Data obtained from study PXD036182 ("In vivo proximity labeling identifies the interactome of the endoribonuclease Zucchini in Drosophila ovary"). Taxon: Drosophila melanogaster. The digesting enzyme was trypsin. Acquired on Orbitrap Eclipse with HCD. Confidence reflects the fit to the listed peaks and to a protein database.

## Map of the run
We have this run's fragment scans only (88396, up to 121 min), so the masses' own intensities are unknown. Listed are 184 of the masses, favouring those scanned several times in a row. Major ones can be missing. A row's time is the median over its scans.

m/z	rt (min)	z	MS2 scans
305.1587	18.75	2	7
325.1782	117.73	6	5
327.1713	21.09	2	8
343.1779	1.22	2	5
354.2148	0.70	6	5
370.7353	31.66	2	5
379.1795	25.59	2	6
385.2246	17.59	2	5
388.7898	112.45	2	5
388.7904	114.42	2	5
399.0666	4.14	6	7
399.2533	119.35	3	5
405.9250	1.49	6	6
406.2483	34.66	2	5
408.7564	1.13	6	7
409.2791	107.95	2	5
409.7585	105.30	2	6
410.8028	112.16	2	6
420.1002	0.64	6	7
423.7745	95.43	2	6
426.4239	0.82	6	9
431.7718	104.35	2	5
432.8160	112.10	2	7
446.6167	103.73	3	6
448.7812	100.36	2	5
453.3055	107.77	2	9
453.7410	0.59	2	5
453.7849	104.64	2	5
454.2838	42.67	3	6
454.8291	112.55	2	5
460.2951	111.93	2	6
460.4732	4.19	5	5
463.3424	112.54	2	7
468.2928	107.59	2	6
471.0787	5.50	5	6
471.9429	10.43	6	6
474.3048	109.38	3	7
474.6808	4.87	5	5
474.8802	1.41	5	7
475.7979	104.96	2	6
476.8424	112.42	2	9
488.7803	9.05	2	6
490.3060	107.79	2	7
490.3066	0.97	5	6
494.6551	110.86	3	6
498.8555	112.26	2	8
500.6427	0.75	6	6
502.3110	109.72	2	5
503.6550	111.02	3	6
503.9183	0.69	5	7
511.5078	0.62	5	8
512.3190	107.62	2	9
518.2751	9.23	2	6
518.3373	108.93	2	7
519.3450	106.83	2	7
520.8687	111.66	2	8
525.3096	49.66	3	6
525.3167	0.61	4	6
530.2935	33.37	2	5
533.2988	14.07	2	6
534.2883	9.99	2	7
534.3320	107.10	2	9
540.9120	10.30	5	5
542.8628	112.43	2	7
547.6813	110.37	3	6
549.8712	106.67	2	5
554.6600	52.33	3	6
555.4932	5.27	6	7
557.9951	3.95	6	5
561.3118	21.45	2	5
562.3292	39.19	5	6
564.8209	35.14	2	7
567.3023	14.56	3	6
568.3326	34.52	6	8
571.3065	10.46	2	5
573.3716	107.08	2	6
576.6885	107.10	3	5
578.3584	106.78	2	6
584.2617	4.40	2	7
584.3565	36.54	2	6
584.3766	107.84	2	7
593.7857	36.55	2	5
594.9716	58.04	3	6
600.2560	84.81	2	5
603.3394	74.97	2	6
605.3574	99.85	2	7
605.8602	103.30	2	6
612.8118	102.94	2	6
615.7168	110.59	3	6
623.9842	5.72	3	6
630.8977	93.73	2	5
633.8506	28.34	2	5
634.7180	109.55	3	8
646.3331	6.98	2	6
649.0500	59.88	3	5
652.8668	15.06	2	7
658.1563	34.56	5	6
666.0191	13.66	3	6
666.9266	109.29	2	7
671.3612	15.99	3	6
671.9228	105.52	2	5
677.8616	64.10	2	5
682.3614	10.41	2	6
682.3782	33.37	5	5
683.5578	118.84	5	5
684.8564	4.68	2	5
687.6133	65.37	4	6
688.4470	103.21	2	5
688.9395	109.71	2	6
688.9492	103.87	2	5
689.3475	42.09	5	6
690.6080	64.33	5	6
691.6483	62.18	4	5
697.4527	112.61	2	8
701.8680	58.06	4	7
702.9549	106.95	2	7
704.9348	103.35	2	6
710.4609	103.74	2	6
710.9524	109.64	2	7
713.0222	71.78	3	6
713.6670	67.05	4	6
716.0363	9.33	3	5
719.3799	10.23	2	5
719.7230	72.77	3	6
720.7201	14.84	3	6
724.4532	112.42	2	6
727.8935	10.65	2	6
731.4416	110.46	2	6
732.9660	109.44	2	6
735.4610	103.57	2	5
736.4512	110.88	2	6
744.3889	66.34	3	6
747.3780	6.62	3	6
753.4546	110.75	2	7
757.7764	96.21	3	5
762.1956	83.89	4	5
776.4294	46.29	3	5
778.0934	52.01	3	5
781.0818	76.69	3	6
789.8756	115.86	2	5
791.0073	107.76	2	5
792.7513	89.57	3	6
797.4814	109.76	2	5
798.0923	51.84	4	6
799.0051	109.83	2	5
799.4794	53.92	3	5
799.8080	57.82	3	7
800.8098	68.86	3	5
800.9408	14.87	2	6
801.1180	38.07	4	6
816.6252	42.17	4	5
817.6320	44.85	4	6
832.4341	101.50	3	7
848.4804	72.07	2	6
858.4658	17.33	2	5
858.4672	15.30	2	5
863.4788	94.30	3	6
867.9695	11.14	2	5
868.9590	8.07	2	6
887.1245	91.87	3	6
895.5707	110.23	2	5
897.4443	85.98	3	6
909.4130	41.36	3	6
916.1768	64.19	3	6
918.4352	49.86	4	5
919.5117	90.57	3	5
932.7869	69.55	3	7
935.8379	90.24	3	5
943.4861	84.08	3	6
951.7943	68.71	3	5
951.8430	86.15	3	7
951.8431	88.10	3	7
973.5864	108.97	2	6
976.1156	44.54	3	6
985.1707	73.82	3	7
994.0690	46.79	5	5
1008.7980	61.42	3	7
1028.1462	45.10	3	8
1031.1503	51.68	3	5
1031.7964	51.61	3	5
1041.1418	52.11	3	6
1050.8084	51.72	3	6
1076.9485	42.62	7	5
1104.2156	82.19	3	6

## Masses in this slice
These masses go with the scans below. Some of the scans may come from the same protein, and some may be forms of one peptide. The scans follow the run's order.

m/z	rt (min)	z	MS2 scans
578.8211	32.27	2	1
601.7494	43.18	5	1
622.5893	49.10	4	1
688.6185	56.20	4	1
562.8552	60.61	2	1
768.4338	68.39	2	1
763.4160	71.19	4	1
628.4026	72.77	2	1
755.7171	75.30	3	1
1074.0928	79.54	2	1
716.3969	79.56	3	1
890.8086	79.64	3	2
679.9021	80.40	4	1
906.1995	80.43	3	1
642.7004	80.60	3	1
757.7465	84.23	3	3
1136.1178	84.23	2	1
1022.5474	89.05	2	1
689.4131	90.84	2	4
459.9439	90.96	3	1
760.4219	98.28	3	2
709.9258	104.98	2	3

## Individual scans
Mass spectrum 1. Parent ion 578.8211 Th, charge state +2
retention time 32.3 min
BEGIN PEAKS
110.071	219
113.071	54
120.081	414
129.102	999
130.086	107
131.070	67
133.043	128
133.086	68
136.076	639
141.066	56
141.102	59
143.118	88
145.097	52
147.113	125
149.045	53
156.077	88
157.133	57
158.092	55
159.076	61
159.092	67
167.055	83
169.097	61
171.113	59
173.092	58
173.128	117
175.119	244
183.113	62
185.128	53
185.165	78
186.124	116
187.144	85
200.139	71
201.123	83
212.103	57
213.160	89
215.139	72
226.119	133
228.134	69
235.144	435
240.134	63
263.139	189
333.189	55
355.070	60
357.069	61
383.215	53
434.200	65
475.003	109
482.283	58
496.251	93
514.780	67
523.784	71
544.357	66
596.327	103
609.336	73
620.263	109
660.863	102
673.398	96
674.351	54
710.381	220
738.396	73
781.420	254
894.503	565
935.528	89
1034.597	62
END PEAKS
Call: YVLATLYGTR (secure, 99%)
Ion assignments:
* 136.08 = Imm-Y
* 158.09 = y1-NH3
* 175.12 = y1
* 235.14 = a2
* 263.14 = b2
* 333.19 = y3
* 496.25 = y4
* 609.34 = y5
* 710.38 = y6
* 781.42 = y7
* 894.50 = y8

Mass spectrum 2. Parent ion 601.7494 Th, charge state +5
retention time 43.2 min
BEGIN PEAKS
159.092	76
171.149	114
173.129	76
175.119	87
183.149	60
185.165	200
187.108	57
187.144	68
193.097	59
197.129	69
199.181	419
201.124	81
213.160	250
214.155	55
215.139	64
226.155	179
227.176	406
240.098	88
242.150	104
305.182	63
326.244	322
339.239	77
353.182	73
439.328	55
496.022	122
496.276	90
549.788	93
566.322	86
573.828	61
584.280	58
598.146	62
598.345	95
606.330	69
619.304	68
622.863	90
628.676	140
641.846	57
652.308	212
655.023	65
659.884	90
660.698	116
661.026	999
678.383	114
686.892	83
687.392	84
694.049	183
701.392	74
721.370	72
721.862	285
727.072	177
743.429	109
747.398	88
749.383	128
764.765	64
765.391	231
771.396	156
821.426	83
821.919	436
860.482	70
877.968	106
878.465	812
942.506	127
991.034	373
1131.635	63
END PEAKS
Call: QQLAVSHEKGKVTILQLSALLKQADASK (probable, 90%)
Ion assignments:
* 240.10 = b2-NH3
* 305.18 = y3
* 353.18 = b3-NH3
* 566.32 = y11^2+
* 598.15 = precursor-H2O^5+
* 598.35 = precursor-NH3^5+
* 619.30 = y6
* 622.86 = y12^2+
* 678.38 = y13-NH3^2+
* 686.89 = y13^2+
* 687.39 = y13^2+ isotope
* 743.43 = y14^2+
* 747.40 = y7
* 860.48 = y8
* 1131.64 = y11

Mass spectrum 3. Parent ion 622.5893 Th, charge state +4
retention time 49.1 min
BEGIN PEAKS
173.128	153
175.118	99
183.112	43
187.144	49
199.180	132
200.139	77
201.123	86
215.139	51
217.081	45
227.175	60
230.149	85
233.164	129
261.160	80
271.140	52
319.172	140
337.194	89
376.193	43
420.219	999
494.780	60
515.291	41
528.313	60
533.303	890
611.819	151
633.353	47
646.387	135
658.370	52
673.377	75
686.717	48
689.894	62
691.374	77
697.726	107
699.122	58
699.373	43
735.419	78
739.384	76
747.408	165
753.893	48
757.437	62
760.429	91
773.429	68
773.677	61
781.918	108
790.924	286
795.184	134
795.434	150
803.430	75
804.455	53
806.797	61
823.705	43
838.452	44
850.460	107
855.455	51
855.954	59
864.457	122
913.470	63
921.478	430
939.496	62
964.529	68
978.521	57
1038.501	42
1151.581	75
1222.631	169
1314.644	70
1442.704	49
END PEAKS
Call: GLTKQYLAYRAIDSFNIITSGR (secure, 99%)
Ion assignments:
* 175.12 = y1
* 187.14 = internal LT-CO
* 199.18 = internal II-CO
* 215.14 = internal LT
* 227.18 = internal II
* 230.15 = internal TK
* 319.17 = y3
* 420.22 = y4
* 515.29 = y5-H2O
* 528.31 = b5
* 533.30 = y5
* 611.82 = y11^2+
* 633.35 = b11^2+
* 646.39 = y6
* 689.89 = b12^2+
* 691.37 = b6
* 747.41 = b13^2+
* 760.43 = y7
* 781.92 = b14-H2O^2+
* 790.92 = b14^2+
* 804.46 = b7
* 855.46 = b15-H2O^2+
* 855.95 = b15-H2O^2+ isotope
* 864.46 = b15^2+
* 921.48 = b16^2+
* 1222.63 = y11

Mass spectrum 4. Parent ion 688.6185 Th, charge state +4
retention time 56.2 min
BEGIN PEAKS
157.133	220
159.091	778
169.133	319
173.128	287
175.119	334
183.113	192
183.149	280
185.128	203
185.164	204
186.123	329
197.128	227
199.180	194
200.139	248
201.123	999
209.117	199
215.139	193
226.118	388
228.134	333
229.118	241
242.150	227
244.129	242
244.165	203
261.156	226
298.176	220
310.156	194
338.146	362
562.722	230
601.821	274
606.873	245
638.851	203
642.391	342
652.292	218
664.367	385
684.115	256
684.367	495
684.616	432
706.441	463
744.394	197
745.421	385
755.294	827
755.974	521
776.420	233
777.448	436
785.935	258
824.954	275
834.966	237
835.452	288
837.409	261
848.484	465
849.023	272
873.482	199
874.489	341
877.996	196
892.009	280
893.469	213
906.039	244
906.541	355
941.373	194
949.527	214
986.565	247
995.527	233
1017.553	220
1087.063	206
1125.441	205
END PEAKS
Call: [Acetyl]-SAHSGGTDWNSVVKALILNRTGALNK (probable, 90%)
Ion assignments:
* 159.09 = Imm-W
* 242.15 = internal GAL
* 244.13 = y2-NH3
* 261.16 = y2
* 338.15 = b3
* 562.72 = b11-H2O^2+
* 606.87 = y11^2+
* 642.39 = y12^2+
* 684.12 = precursor-H2O^4+
* 684.37 = precursor-NH3^4+
* 684.62 = precursor-NH3^4+ isotope
* 706.44 = y13^2+
* 755.29 = b8
* 755.97 = y14^2+
* 776.42 = y22^3+
* 849.02 = y16^2+
* 873.48 = y8
* 906.04 = y17^2+
* 906.54 = y17^2+ isotope
* 941.37 = b9
* 986.57 = y9

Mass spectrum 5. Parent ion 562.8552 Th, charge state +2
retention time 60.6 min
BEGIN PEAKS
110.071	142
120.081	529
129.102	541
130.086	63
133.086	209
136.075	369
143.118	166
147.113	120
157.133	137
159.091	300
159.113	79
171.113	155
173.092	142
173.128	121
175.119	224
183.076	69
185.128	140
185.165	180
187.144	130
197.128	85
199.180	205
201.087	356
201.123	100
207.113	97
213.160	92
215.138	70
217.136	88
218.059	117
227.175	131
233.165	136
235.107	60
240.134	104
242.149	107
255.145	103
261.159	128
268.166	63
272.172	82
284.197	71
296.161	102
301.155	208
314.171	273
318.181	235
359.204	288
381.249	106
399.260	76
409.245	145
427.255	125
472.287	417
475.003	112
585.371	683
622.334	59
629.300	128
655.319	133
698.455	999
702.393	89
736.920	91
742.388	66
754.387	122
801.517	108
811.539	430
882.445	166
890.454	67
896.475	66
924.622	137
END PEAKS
Call: EALILLLSPR (secure, 99%)
Ion assignments:
* 173.09 = a2
* 175.12 = y1
* 183.08 = b2-H2O
* 201.09 = b2
* 255.15 = y2-NH3
* 272.17 = y2
* 296.16 = b3-H2O
* 314.17 = b3
* 359.20 = y3
* 399.26 = a4
* 409.25 = b4-H2O
* 427.26 = b4
* 472.29 = y4
* 585.37 = y5
* 698.46 = y6
* 811.54 = y7
* 924.62 = y8

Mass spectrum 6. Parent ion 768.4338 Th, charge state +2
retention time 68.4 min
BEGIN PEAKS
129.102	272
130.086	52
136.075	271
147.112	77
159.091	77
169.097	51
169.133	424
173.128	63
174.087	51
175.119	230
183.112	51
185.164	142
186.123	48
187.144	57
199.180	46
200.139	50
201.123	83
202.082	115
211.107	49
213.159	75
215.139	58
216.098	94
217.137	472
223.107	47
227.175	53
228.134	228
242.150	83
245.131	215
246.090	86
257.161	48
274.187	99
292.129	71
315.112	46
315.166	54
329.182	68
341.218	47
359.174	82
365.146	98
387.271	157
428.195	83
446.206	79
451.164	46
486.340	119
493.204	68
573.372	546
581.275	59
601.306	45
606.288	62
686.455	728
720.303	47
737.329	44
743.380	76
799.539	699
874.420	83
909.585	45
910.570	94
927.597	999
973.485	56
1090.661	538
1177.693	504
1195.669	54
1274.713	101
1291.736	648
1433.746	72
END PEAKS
Call: LMNSYQLLSVIVR (secure, 99%)
Ion assignments:
* 136.08 = Imm-Y
* 173.13 = internal LS-CO
* 174.09 = internal NS-CO
* 175.12 = y1
* 183.11 = internal LS-H2O
* 185.16 = internal VI-CO
* 199.18 = internal LL-CO
* 201.12 = internal LS
* 202.08 = internal NS
* 213.16 = internal VI
* 217.14 = a2
* 227.18 = internal LL
* 242.15 = internal QL
* 245.13 = b2
* 246.09 = internal MN
* 257.16 = y2-NH3
* 274.19 = y2
* 292.13 = internal YQ
* 359.17 = b3
* 365.15 = internal NSY
* 387.27 = y3
* 428.20 = b4-H2O
* 446.21 = b4
* 486.34 = y4
* 493.20 = internal NSYQ
* 573.37 = y5
* 686.46 = y6
* 720.30 = b6-NH3
* 737.33 = b6
* 799.54 = y7
* 909.59 = y8-H2O
* 910.57 = y8-NH3
* 927.60 = y8
* 1090.66 = y9
* 1177.69 = y10
* 1274.71 = y11-NH3
* 1291.74 = y11

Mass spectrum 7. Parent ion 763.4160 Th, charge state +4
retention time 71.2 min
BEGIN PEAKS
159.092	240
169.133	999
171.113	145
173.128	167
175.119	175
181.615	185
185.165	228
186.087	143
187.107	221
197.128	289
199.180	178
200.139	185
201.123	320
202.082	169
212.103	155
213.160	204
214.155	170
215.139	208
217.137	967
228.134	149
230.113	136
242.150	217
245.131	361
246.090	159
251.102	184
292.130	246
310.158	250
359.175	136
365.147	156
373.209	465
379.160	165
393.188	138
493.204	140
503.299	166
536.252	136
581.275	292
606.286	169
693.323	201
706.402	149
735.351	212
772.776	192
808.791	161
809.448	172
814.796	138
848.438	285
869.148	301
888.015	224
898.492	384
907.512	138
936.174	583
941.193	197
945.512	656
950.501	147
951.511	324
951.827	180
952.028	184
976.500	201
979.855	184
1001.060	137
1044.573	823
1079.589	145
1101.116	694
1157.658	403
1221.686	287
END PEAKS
Call: LMNSYQLLSVIVRGQMLKQLSSSTPEK (secure, 99%)
Ion assignments:
* 173.13 = internal LS-CO
* 185.17 = internal VI-CO
* 186.09 = internal GQ
* 187.11 = y3^2+
* 201.12 = internal LS
* 202.08 = internal NS
* 213.16 = internal VI
* 214.16 = internal QL-CO
* 217.14 = a2
* 242.15 = internal QL
* 245.13 = b2
* 246.09 = internal MN
* 251.10 = internal SY
* 292.13 = internal YQ
* 359.18 = b3
* 365.15 = internal NSY
* 373.21 = y3
* 379.16 = internal SYQ
* 493.20 = internal NSYQ
* 735.35 = y7
* 772.78 = b20^3+
* 814.80 = y22^3+
* 848.44 = y8
* 869.15 = y23^3+
* 936.17 = y25^3+
* 976.50 = y9
* 979.86 = y26^3+
* 1001.06 = y18^2+
* 1044.57 = y19^2+
* 1101.12 = y20^2+
* 1157.66 = y21^2+
* 1221.69 = y22^2+

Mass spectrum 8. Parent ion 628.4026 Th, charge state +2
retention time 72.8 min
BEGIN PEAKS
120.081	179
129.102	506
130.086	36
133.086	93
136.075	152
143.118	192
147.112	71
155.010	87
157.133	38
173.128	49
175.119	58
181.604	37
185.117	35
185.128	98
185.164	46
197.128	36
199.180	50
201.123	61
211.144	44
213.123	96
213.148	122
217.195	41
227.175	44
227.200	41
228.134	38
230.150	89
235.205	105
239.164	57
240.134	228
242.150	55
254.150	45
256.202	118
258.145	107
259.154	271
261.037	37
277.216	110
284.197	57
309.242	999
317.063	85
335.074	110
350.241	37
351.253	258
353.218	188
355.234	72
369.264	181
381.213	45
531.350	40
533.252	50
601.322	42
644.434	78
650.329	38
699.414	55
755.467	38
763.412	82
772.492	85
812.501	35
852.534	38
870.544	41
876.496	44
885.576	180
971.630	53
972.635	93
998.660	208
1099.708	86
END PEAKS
Call: [Carbamidomethyl]-VTILQLSALLK (probable, 85%); other (outside chance, 15%)
Ion assignments:
* 129.10 = a1
* 130.09 = y1-NH3
* 147.11 = y1
* 230.15 = a2
* 240.13 = b2-H2O
* 258.15 = b2
* 353.22 = b3-H2O
* 355.23 = internal ILQ
* 531.35 = y5
* 644.43 = y6
* 755.47 = y7-NH3
* 772.49 = y7
* 885.58 = y8
* 998.66 = y9
* 1099.71 = y10

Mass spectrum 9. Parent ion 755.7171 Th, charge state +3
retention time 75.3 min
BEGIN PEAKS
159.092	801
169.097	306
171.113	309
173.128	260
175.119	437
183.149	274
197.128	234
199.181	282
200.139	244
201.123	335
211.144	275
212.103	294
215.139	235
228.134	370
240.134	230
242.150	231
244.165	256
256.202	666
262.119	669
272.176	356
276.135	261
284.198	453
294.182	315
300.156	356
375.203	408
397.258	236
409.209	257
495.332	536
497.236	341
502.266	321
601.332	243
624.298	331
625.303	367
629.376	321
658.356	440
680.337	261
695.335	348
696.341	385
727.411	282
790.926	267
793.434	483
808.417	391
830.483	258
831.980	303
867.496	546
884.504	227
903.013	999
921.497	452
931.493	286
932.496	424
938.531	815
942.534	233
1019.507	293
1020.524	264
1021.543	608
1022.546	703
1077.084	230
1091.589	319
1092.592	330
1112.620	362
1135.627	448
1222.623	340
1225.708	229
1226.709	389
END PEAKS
Call: AGVSDQQMLLMANIIKDFDR (probable, 90%)
Ion assignments:
* 175.12 = y1
* 200.14 = a3
* 228.13 = b3
* 502.27 = y8-NH3^2+
* 680.34 = y5
* 1019.51 = y17^2+
* 1091.59 = y9
* 1092.59 = y9 isotope
* 1222.62 = y10

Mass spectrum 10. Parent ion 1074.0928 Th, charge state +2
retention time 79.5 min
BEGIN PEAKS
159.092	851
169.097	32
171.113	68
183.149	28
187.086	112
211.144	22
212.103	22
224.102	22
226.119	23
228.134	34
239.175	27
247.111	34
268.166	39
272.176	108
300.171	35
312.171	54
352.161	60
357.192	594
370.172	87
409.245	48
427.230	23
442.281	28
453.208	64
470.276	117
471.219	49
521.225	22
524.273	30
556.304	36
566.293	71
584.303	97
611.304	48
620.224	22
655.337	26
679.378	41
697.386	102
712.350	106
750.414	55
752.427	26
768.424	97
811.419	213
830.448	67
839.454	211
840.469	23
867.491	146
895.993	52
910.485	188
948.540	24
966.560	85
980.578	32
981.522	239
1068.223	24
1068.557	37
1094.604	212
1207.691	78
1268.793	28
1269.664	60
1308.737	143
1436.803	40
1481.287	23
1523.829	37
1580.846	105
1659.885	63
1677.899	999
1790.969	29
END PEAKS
Call: AVWLPGSQTLLAVVTSDYVK (secure, 99%)
Ion assignments:
* 159.09 = Imm-W
* 171.11 = b2
* 183.15 = internal LP-CO
* 211.14 = internal LP
* 268.17 = internal LPG
* 272.18 = internal WL-CO
* 300.17 = internal WL
* 357.19 = b3
* 370.17 = internal PGSQ
* 409.25 = y3
* 442.28 = a4
* 470.28 = b4
* 471.22 = internal PGSQT
* 524.27 = y4
* 584.30 = internal PGSQTL
* 611.30 = y5
* 712.35 = y6
* 811.42 = y7
* 830.45 = y16-H2O^2+
* 895.99 = y17^2+
* 910.49 = y8
* 981.52 = y9
* 1094.60 = y10
* 1207.69 = y11
* 1308.74 = y12
* 1436.80 = y13
* 1523.83 = y14
* 1580.85 = y15
* 1659.89 = y16-H2O
* 1677.90 = y16
* 1790.97 = y17

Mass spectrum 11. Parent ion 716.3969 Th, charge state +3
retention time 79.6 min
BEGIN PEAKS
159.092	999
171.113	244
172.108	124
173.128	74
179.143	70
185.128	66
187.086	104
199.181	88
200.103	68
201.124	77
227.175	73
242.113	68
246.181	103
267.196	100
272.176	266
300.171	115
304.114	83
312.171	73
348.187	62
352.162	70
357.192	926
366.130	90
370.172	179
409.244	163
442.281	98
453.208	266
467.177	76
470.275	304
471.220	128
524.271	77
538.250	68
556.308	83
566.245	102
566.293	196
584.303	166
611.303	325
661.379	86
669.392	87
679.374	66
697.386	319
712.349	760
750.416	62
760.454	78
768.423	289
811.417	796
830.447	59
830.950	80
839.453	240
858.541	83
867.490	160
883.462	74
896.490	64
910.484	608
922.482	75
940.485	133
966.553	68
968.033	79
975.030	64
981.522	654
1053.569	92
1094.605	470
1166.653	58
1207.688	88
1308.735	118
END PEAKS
Same neutral mass as scan 10, in a different charge state and at about the same time. Shared peaks include that scan's y5, y6, y7, y8, y9, y10, y11 and y12.
Call: AVWLPGSQTLLAVVTSDYVK (secure, 99%)
Ion assignments:
* 159.09 = Imm-W
* 171.11 = b2
* 173.13 = internal VT-CO
* 185.13 = internal LA
* 199.18 = internal LL-CO
* 201.12 = internal VT
* 227.18 = internal LL
* 242.11 = internal PGS
* 246.18 = y2
* 272.18 = internal WL-CO
* 300.17 = internal WL
* 304.11 = internal TSD
* 357.19 = b3
* 366.13 = internal SDY
* 370.17 = internal PGSQ
* 409.24 = y3
* 442.28 = a4
* 467.18 = internal TSDY
* 470.28 = b4
* 471.22 = internal PGSQT
* 524.27 = y4
* 584.30 = internal PGSQTL
* 611.30 = y5
* 712.35 = y6
* 811.42 = y7
* 830.45 = y16-H2O^2+
* 830.95 = y16-H2O^2+ isotope
* 910.48 = y8
* 922.48 = b9-H2O
* 940.49 = b9
* 981.52 = y9
* 1053.57 = b10
* 1094.61 = y10
* 1166.65 = b11
* 1207.69 = y11
* 1308.74 = y12

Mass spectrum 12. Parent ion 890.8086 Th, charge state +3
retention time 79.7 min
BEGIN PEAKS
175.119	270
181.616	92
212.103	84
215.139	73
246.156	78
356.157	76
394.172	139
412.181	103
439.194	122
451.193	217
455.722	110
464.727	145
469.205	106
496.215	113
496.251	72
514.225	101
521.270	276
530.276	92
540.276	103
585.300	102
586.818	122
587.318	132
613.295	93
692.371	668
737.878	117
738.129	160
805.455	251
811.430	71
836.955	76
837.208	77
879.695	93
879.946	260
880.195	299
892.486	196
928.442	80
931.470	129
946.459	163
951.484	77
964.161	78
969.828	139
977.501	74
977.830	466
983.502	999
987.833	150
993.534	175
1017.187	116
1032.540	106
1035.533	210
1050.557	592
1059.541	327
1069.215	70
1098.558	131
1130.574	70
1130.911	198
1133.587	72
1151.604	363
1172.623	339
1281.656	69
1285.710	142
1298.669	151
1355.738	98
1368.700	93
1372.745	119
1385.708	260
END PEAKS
Call: DQRSGSLTTLLLSFTGTSLPVSYAR (secure, 99%)
Ion assignments:
* 175.12 = y1
* 215.14 = internal LT
* 246.16 = y2
* 464.73 = b9-H2O^2+
* 496.25 = y4
* 521.27 = b10-H2O^2+
* 530.28 = b10^2+
* 586.82 = b11^2+
* 587.32 = b11^2+ isotope
* 692.37 = y6
* 805.46 = y7
* 892.49 = y8
* 928.44 = b9-H2O
* 946.46 = b9
* 993.53 = y9
* 1032.54 = y10-H2O
* 1050.56 = y10
* 1059.54 = b10
* 1133.59 = y11-H2O
* 1151.60 = y11
* 1172.62 = b11
* 1281.66 = y12-NH3
* 1285.71 = b12
* 1298.67 = y12
* 1372.75 = b13
* 1385.71 = y13

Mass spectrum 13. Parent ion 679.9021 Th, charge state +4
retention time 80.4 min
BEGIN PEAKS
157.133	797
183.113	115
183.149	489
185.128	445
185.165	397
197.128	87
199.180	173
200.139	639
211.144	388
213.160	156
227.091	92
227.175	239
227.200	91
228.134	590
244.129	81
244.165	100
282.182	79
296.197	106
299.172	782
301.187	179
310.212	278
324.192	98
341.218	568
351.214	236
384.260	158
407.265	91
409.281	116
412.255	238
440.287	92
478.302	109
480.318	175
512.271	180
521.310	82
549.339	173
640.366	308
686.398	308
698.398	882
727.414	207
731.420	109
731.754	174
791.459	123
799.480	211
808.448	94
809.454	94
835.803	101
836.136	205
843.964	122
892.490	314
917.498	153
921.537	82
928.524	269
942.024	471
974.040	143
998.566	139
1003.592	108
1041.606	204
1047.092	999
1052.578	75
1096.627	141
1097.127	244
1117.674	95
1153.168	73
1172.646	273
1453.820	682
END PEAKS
Call: ALNLIVPIVSDKPAIMLELHAAFLK (secure, 99%)
Ion assignments:
* 157.13 = a2
* 183.15 = internal PI-CO
* 185.13 = b2
* 185.17 = internal IV-CO
* 197.13 = internal VP
* 199.18 = internal LI-CO
* 200.14 = internal LN-CO
* 211.14 = internal PI
* 213.16 = internal IV
* 227.18 = internal LI
* 228.13 = internal LN
* 244.13 = internal DK
* 282.18 = internal PAI
* 299.17 = b3
* 310.21 = internal IVP
* 341.22 = internal LNL
* 384.26 = a4
* 407.27 = y3
* 409.28 = internal VPIV
* 412.26 = b4
* 440.29 = internal NLIV
* 478.30 = y4
* 512.27 = internal PIVSD
* 521.31 = y9^2+
* 549.34 = y5
* 640.37 = internal PIVSDK
* 686.40 = y6
* 698.40 = y19^3+
* 727.41 = y13^2+
* 731.42 = y20^3+
* 731.75 = y20^3+ isotope
* 791.46 = y14^2+
* 799.48 = y7
* 892.49 = y16^2+
* 928.52 = y8
* 942.02 = y17^2+
* 998.57 = y18^2+
* 1041.61 = y9
* 1047.09 = y19^2+
* 1096.63 = y20^2+
* 1097.13 = y20^2+ isotope
* 1153.17 = y21^2+
* 1172.65 = y10
* 1453.82 = y13

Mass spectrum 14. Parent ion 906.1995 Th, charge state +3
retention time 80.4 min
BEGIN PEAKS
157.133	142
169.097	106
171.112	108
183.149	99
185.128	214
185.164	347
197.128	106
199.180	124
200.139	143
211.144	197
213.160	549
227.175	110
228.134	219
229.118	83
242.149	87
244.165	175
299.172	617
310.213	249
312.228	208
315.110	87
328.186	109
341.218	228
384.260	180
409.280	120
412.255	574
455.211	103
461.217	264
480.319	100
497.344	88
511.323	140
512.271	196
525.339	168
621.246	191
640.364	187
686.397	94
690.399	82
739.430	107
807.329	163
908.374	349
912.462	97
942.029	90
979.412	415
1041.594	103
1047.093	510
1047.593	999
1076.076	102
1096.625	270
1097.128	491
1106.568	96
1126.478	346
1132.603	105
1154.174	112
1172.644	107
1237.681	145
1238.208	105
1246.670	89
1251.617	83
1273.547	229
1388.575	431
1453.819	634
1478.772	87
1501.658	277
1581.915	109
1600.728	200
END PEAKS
Same neutral mass as scan 13, at another charge and at about the same time. The peaks in common include scan 13's b4, y6, y9, y10, y13, y17^2+, y19^2+ and y20^2+.
Call: ALNLIVPIVSDKPAIMLELHAAFLK (probable, 90%)
Ion assignments:
* 157.13 = a2
* 185.13 = b2
* 299.17 = b3
* 310.21 = internal IVP
* 341.22 = internal LNL
* 384.26 = a4
* 409.28 = internal VPIV
* 412.26 = b4
* 497.34 = a5
* 512.27 = internal PIVSD
* 525.34 = b5
* 640.36 = internal PIVSDK
* 686.40 = y6
* 942.03 = y17^2+
* 1041.59 = y9
* 1047.09 = y19^2+
* 1047.59 = y19^2+ isotope
* 1096.63 = y20^2+
* 1097.13 = y20^2+ isotope
* 1172.64 = y10
* 1453.82 = y13
* 1581.92 = y14
Probable second peptide in the scan: LVVLDFFATWC[Carbamidomethyl]GPC[Carbamidomethyl]K (2+), giving b2 213.16, b3 312.23, y4 461.22, y5 621.25, y6 807.33, y7 908.37, y8 979.41, y9 1126.48, y10 1273.55, y11 1388.58, y12 1501.66, y13 1600.73

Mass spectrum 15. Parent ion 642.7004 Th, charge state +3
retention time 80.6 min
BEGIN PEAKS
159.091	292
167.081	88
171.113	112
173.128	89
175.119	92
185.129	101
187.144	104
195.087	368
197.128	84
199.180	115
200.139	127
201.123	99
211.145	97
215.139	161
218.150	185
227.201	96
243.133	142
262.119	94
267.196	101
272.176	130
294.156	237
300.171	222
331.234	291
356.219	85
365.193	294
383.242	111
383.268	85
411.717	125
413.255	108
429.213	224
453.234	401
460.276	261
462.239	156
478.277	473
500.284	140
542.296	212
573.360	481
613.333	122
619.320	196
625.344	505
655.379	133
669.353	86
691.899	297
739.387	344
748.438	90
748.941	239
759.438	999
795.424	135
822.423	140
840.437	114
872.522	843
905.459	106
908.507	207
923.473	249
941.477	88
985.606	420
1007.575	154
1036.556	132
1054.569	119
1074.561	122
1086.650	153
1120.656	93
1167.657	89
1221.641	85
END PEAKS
Call: GHVALFNTTLLWLELAK (secure, 99%)
Ion assignments:
* 159.09 = Imm-W
* 171.11 = internal VA
* 185.13 = internal AL
* 187.14 = internal TL-CO
* 195.09 = b2
* 197.13 = internal TL-H2O
* 200.14 = y2-H2O
* 201.12 = y2-NH3
* 215.14 = internal TL
* 218.15 = y2
* 243.13 = internal LE
* 262.12 = internal FN
* 272.18 = internal LW-CO
* 294.16 = b3
* 300.17 = internal LW
* 331.23 = y3
* 356.22 = internal LEL
* 365.19 = b4
* 411.72 = b8-H2O^2+
* 413.26 = internal LLW
* 429.21 = internal WLE
* 460.28 = y4
* 462.24 = b9-H2O^2+
* 478.28 = b5
* 542.30 = internal LWLE
* 573.36 = y5
* 625.34 = b6
* 739.39 = b7
* 759.44 = y6
* 822.42 = b8-H2O
* 840.44 = b8
* 872.52 = y7
* 923.47 = b9-H2O
* 941.48 = b9
* 985.61 = y8
* 1036.56 = b10-H2O
* 1054.57 = b10
* 1086.65 = y9
* 1167.66 = b11

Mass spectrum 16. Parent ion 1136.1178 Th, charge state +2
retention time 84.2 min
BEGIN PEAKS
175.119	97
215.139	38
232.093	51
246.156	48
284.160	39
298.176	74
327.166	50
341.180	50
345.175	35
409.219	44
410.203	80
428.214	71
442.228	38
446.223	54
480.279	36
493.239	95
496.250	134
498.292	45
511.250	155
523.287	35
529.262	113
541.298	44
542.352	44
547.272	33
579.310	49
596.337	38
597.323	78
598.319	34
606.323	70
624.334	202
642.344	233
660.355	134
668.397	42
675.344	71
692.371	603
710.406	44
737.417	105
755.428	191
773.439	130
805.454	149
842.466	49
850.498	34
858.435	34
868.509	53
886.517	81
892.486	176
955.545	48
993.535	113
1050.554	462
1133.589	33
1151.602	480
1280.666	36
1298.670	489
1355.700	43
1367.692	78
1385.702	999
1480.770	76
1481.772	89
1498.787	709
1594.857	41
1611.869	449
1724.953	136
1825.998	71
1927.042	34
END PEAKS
Compared with scan 12, the neutral mass is about 399.18 Da lighter. Shared peaks include scan 12's y6, y7, y8, y9, y10, y11, y12 and y13. Shifted by that mass: that scan's b9 to 547.27 (b6 here), b10 to 660.36 (b7 here), b11 to 773.44 (b8 here), b12 to 886.52 (b9 here).
Call: SGSLTTLLLSFTGTSLPVSYAR (secure, 99%)
Ion assignments:
* 175.12 = y1
* 215.14 = internal LT
* 232.09 = b3
* 246.16 = y2
* 284.16 = internal PVS
* 298.18 = internal SLP
* 327.17 = b4-H2O
* 345.18 = b4
* 409.22 = y3
* 428.21 = b5-H2O
* 446.22 = b5
* 496.25 = y4
* 529.26 = b6-H2O
* 547.27 = b6
* 642.34 = b7-H2O
* 660.36 = b7
* 675.34 = y6-NH3
* 692.37 = y6
* 755.43 = b8-H2O
* 773.44 = b8
* 805.45 = y7
* 868.51 = b9-H2O
* 886.52 = b9
* 892.49 = y8
* 955.55 = b10-H2O
* 993.54 = y9
* 1050.55 = y10
* 1133.59 = y11-H2O
* 1151.60 = y11
* 1280.67 = y12-H2O
* 1298.67 = y12
* 1367.69 = y13-H2O
* 1385.70 = y13
* 1480.77 = y14-H2O
* 1481.77 = y14-NH3
* 1498.79 = y14
* 1594.86 = y15-NH3
* 1611.87 = y15
* 1724.95 = y16
* 1826.00 = y17
* 1927.04 = y18

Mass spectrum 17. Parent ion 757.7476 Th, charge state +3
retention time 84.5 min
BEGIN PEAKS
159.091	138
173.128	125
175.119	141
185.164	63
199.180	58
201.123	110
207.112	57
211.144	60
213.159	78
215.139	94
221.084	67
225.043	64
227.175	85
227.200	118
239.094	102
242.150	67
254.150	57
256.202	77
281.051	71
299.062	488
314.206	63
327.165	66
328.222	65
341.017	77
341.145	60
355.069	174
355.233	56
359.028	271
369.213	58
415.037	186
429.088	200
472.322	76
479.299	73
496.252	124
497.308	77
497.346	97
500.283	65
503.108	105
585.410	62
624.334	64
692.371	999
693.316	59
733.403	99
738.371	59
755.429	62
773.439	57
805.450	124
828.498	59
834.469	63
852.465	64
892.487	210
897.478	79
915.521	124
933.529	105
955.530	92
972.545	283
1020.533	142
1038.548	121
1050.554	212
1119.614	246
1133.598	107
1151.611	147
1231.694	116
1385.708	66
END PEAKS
Same neutral mass as scan 16, in a different charge state and at about the same time. The peaks in common include scan 16's y1, y4, y6, y7, y8, y10, y11 and y13.
Call: SGSLTTLLLSFTGTSLPVSYAR (probable, 90%)
Ion assignments:
* 175.12 = y1
* 314.21 = internal LLS
* 327.17 = b4-H2O
* 328.22 = internal TLL
* 496.25 = y4
* 692.37 = y6
* 755.43 = b8-H2O
* 773.44 = b8
* 805.45 = y7
* 892.49 = y8
* 955.53 = b10-H2O
* 1050.55 = y10
* 1133.60 = y11-H2O
* 1151.61 = y11
* 1385.71 = y13

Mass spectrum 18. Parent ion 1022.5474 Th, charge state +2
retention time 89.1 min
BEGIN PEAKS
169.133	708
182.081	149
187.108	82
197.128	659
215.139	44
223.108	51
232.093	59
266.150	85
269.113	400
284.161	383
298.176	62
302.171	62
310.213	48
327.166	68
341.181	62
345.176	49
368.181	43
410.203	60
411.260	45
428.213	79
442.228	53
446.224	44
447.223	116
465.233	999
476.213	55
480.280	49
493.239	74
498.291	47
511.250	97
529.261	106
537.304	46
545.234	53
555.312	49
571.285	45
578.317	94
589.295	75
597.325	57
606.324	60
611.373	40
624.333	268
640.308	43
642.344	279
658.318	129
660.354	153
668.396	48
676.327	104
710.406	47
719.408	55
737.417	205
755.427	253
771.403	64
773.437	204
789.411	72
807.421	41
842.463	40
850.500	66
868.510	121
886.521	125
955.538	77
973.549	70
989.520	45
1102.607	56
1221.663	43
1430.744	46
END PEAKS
Relative to scan 17, this peptide measures about 227.14 Da lighter. The peaks in common include that scan's b8. Shifted by that mass: that scan's y4 to 269.11 (y2 here), y6 to 465.23 (y4 here), y7 to 578.32 (y5 here).
Call: SGSLTTLLLSFTGTSLPVSY (secure, 99%)
Ion assignments:
* 169.13 = internal PV-CO
* 182.08 = y1
* 187.11 = internal VS
* 197.13 = internal PV
* 215.14 = internal LT
* 232.09 = b3
* 266.15 = internal PVS-H2O
* 269.11 = y2
* 284.16 = internal PVS
* 298.18 = internal SLP
* 302.17 = internal SLT
* 310.21 = internal LPV
* 327.17 = b4-H2O
* 345.18 = b4
* 368.18 = y3
* 428.21 = b5-H2O
* 446.22 = b5
* 447.22 = y4-H2O
* 465.23 = y4
* 529.26 = b6-H2O
* 578.32 = y5
* 642.34 = b7-H2O
* 660.35 = b7
* 755.43 = b8-H2O
* 773.44 = b8
* 868.51 = b9-H2O
* 886.52 = b9
* 955.54 = b10-H2O
* 973.55 = b10
* 1102.61 = b11-H2O
* 1221.66 = b12

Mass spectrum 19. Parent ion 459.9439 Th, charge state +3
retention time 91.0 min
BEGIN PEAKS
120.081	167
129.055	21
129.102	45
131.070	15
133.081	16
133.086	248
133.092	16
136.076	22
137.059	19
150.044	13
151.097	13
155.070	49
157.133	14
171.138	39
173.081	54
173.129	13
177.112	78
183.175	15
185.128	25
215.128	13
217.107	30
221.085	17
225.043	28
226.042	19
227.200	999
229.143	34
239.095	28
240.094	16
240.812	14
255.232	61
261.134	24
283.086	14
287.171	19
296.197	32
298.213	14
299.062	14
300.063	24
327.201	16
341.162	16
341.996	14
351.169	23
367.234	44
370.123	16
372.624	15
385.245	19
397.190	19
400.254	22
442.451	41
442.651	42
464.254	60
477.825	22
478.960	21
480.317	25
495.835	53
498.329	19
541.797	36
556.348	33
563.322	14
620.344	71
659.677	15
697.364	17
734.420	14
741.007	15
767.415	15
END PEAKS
Call: LALLSLFGVLM[Oxidation]GK (probable, 90%)
Ion assignments:
* 120.08 = Imm-F
* 129.10 = y1-H2O
* 157.13 = a2
* 185.13 = b2
* 287.17 = y3-CH4SO
* 298.21 = b3
* 351.17 = y3
* 400.25 = y4-CH4SO
* 464.25 = y4
* 480.32 = b5-H2O
* 498.33 = b5
* 556.35 = y6-CH4SO
* 563.32 = y5
* 620.34 = y6
* 767.42 = y7

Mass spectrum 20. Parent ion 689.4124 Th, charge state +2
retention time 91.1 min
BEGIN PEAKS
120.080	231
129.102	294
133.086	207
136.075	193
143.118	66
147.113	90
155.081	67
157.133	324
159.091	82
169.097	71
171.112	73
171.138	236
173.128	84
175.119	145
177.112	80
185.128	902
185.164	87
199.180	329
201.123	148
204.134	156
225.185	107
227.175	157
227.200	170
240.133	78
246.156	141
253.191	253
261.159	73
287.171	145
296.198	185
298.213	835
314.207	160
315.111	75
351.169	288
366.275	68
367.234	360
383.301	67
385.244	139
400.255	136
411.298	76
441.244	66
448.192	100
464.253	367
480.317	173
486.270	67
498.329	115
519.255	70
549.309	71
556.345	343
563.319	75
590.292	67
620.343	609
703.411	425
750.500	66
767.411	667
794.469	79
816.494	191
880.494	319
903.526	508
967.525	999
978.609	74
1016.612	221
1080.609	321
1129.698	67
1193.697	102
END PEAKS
The same neutral mass as scan 19, at another charge and at about the same time. The peaks in common include that scan's b2, b3, b5, y3, y4, y5, y6 and y7.
Call: LALLSLFGVLM[Oxidation]GK (secure, 99%)
Ion assignments:
* 120.08 = Imm-F
* 129.10 = y1-H2O
* 147.11 = y1
* 157.13 = a2
* 173.13 = internal LS-CO
* 185.13 = b2
* 199.18 = internal LL-CO
* 201.12 = internal LS
* 204.13 = y2
* 227.18 = internal LL
* 261.16 = internal LF
* 287.17 = y3-CH4SO
* 296.20 = internal LLS-H2O
* 298.21 = b3
* 314.21 = internal LLS
* 351.17 = y3
* 383.30 = a4
* 385.24 = internal ALLS
* 400.26 = y4-CH4SO
* 411.30 = b4
* 464.25 = y4
* 480.32 = b5-H2O
* 498.33 = b5
* 556.35 = y6-CH4SO
* 563.32 = y5
* 620.34 = y6
* 703.41 = y7-CH4SO
* 767.41 = y7
* 816.49 = y8-CH4SO
* 880.49 = y8
* 903.53 = y9-CH4SO
* 967.53 = y9
* 1016.61 = y10-CH4SO
* 1080.61 = y10
* 1129.70 = y11-CH4SO
* 1193.70 = y11

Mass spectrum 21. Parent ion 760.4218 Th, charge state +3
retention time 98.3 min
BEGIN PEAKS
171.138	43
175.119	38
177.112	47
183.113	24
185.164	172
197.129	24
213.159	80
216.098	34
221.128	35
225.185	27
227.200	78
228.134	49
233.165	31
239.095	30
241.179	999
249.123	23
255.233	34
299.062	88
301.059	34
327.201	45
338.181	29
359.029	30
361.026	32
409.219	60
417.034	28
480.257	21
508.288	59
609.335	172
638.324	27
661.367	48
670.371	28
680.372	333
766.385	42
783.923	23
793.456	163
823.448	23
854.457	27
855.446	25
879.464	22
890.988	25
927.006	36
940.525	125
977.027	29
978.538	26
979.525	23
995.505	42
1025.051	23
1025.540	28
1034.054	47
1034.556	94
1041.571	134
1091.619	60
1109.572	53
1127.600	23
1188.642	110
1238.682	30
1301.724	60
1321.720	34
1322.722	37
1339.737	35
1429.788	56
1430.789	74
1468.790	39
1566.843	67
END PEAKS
Call: VLNTATLHQLFTFLATVAYR (secure, 99%)
Ion assignments:
* 175.12 = y1
* 185.16 = a2
* 213.16 = b2
* 216.10 = internal NT
* 221.13 = internal FT-CO
* 228.13 = internal LN
* 249.12 = internal FT
* 327.20 = b3
* 338.18 = y2
* 409.22 = y3
* 480.26 = internal TLHQ
* 508.29 = y4
* 609.34 = y5
* 661.37 = b12-H2O^2+
* 670.37 = b12^2+
* 680.37 = y6
* 783.92 = y13^2+
* 793.46 = y7
* 890.99 = y15^2+
* 940.53 = y8
* 977.03 = y17^2+
* 978.54 = b9
* 1025.05 = y18-H2O^2+
* 1025.54 = y18-NH3^2+
* 1034.05 = y18^2+
* 1034.56 = y18^2+ isotope
* 1041.57 = y9
* 1091.62 = b10
* 1188.64 = y10
* 1238.68 = b11
* 1301.72 = y11
* 1321.72 = b12-H2O
* 1322.72 = b12-H2O isotope
* 1339.74 = b12
* 1429.79 = y12
* 1430.79 = y12 isotope
* 1468.79 = b13-H2O
* 1566.84 = y13

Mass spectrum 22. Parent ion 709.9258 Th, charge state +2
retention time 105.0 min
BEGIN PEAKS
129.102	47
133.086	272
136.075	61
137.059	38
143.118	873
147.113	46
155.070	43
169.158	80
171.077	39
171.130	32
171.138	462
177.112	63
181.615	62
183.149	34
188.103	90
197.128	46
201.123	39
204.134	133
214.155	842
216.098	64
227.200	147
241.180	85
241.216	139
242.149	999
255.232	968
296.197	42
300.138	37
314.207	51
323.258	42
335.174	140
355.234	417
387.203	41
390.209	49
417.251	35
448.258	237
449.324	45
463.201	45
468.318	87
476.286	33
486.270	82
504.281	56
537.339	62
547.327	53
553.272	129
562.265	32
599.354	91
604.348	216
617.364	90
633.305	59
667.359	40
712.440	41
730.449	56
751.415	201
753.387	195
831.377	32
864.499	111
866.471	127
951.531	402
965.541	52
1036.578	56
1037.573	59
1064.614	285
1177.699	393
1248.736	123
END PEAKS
Against scan 20, the neutral mass is about 41.03 Da heavier. Shared peaks include that scan's y1 and y2. Moved by the same mass: that scan's y5 to 604.35 (y6 here).
Call: [Carbamidomethyl]-LALLSLFGVLMGK (probable, 85%); other (outside chance, 15%)
Ion assignments:
* 129.10 = y1-H2O
* 143.12 = a1
* 147.11 = y1
* 201.12 = internal LS
* 204.13 = y2
* 214.16 = a2
* 242.15 = b2
* 296.20 = internal LLS-H2O
* 314.21 = internal LLS
* 335.17 = y3
* 355.23 = b3
* 417.25 = internal LFGV
* 448.26 = y4
* 468.32 = b4
* 537.34 = b5-H2O
* 547.33 = y5
* 604.35 = y6
* 751.42 = y7
* 864.50 = y8
* 951.53 = y9
* 1064.61 = y10
* 1177.70 = y11
* 1248.74 = y12

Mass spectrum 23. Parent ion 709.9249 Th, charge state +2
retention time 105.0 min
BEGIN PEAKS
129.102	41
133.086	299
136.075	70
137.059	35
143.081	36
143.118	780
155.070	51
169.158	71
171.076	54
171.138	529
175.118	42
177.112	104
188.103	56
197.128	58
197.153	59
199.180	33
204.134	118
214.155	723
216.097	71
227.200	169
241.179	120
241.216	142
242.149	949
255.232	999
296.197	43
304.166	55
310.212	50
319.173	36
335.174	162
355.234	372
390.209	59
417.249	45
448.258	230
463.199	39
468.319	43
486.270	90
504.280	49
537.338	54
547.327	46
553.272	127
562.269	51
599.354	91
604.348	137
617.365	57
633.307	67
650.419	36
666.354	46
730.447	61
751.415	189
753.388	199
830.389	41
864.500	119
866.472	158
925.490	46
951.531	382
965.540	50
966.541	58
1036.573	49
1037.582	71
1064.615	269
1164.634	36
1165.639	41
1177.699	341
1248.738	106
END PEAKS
The same precursor as scan 22 and at about the same time. Recurring here: that scan's y5, y6, y7, y8, y9, y10, y11 and y12.
Call: [Carbamidomethyl]-LALLSLFGVLMGK (probable, 85%); other (outside chance, 15%)
Ion assignments:
* 129.10 = y1-H2O
* 143.12 = a1
* 204.13 = y2
* 214.16 = a2
* 242.15 = b2
* 304.17 = internal FGV
* 335.17 = y3
* 355.23 = b3
* 417.25 = internal LFGV
* 448.26 = y4
* 468.32 = b4
* 537.34 = b5-H2O
* 547.33 = y5
* 604.35 = y6
* 650.42 = b6-H2O
* 751.42 = y7
* 864.50 = y8
* 951.53 = y9
* 1064.62 = y10
* 1177.70 = y11
* 1248.74 = y12

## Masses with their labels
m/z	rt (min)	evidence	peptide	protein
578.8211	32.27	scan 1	YVLATLYGTR	poe
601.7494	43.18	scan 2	QQLAVSHEKGKVTILQLSALLKQADASK	poe
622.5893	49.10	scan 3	GLTKQYLAYRAIDSFNIITSGR	GH01043p (Q9VE98)
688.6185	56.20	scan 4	[Acetyl]-SAHSGGTDWNSVVKALILNRTGALNK	poe
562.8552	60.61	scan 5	EALILLLSPR	poe
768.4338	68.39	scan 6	LMNSYQLLSVIVR	poe
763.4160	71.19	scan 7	LMNSYQLLSVIVRGQMLKQLSSSTPEK	poe
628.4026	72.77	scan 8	[Carbamidomethyl]-VTILQLSALLK	poe
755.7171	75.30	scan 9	AGVSDQQMLLMANIIKDFDR	poe
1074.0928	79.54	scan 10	AVWLPGSQTLLAVVTSDYVK	poe
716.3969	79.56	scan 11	AVWLPGSQTLLAVVTSDYVK	poe
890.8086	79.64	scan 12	DQRSGSLTTLLLSFTGTSLPVSYAR	poe
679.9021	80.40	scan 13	ALNLIVPIVSDKPAIMLELHAAFLK	poe
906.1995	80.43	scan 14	ALNLIVPIVSDKPAIMLELHAAFLK	poe
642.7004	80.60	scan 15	GHVALFNTTLLWLELAK	poe
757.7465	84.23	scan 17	SGSLTTLLLSFTGTSLPVSYAR	poe
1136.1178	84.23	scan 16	SGSLTTLLLSFTGTSLPVSYAR	poe
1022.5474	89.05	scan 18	SGSLTTLLLSFTGTSLPVSY	poe
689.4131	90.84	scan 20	LALLSLFGVLM[Oxidation]GK	poe
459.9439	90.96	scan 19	LALLSLFGVLM[Oxidation]GK	poe
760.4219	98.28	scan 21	VLNTATLHQLFTFLATVAYR	poe
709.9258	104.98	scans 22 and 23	[Carbamidomethyl]-LALLSLFGVLMGK	poe

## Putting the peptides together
- Scans 1, 2, 4, 5, 6, 7, 8, 9, 10, 11, 12, 13, 14, 15, 16, 17, 18, 19, 20, 21, 22 and 23: 16 peptides of Protein purity of essence (poe, Q9VLT5). These scans cover residues 2-27, 514-533, 649-668, 1203-1254, 1452-1476, 1702-1718, 2039-2066, 2134-2153, 2674-2683, 2830-2839 and 3183-3195 of its 5322 residues.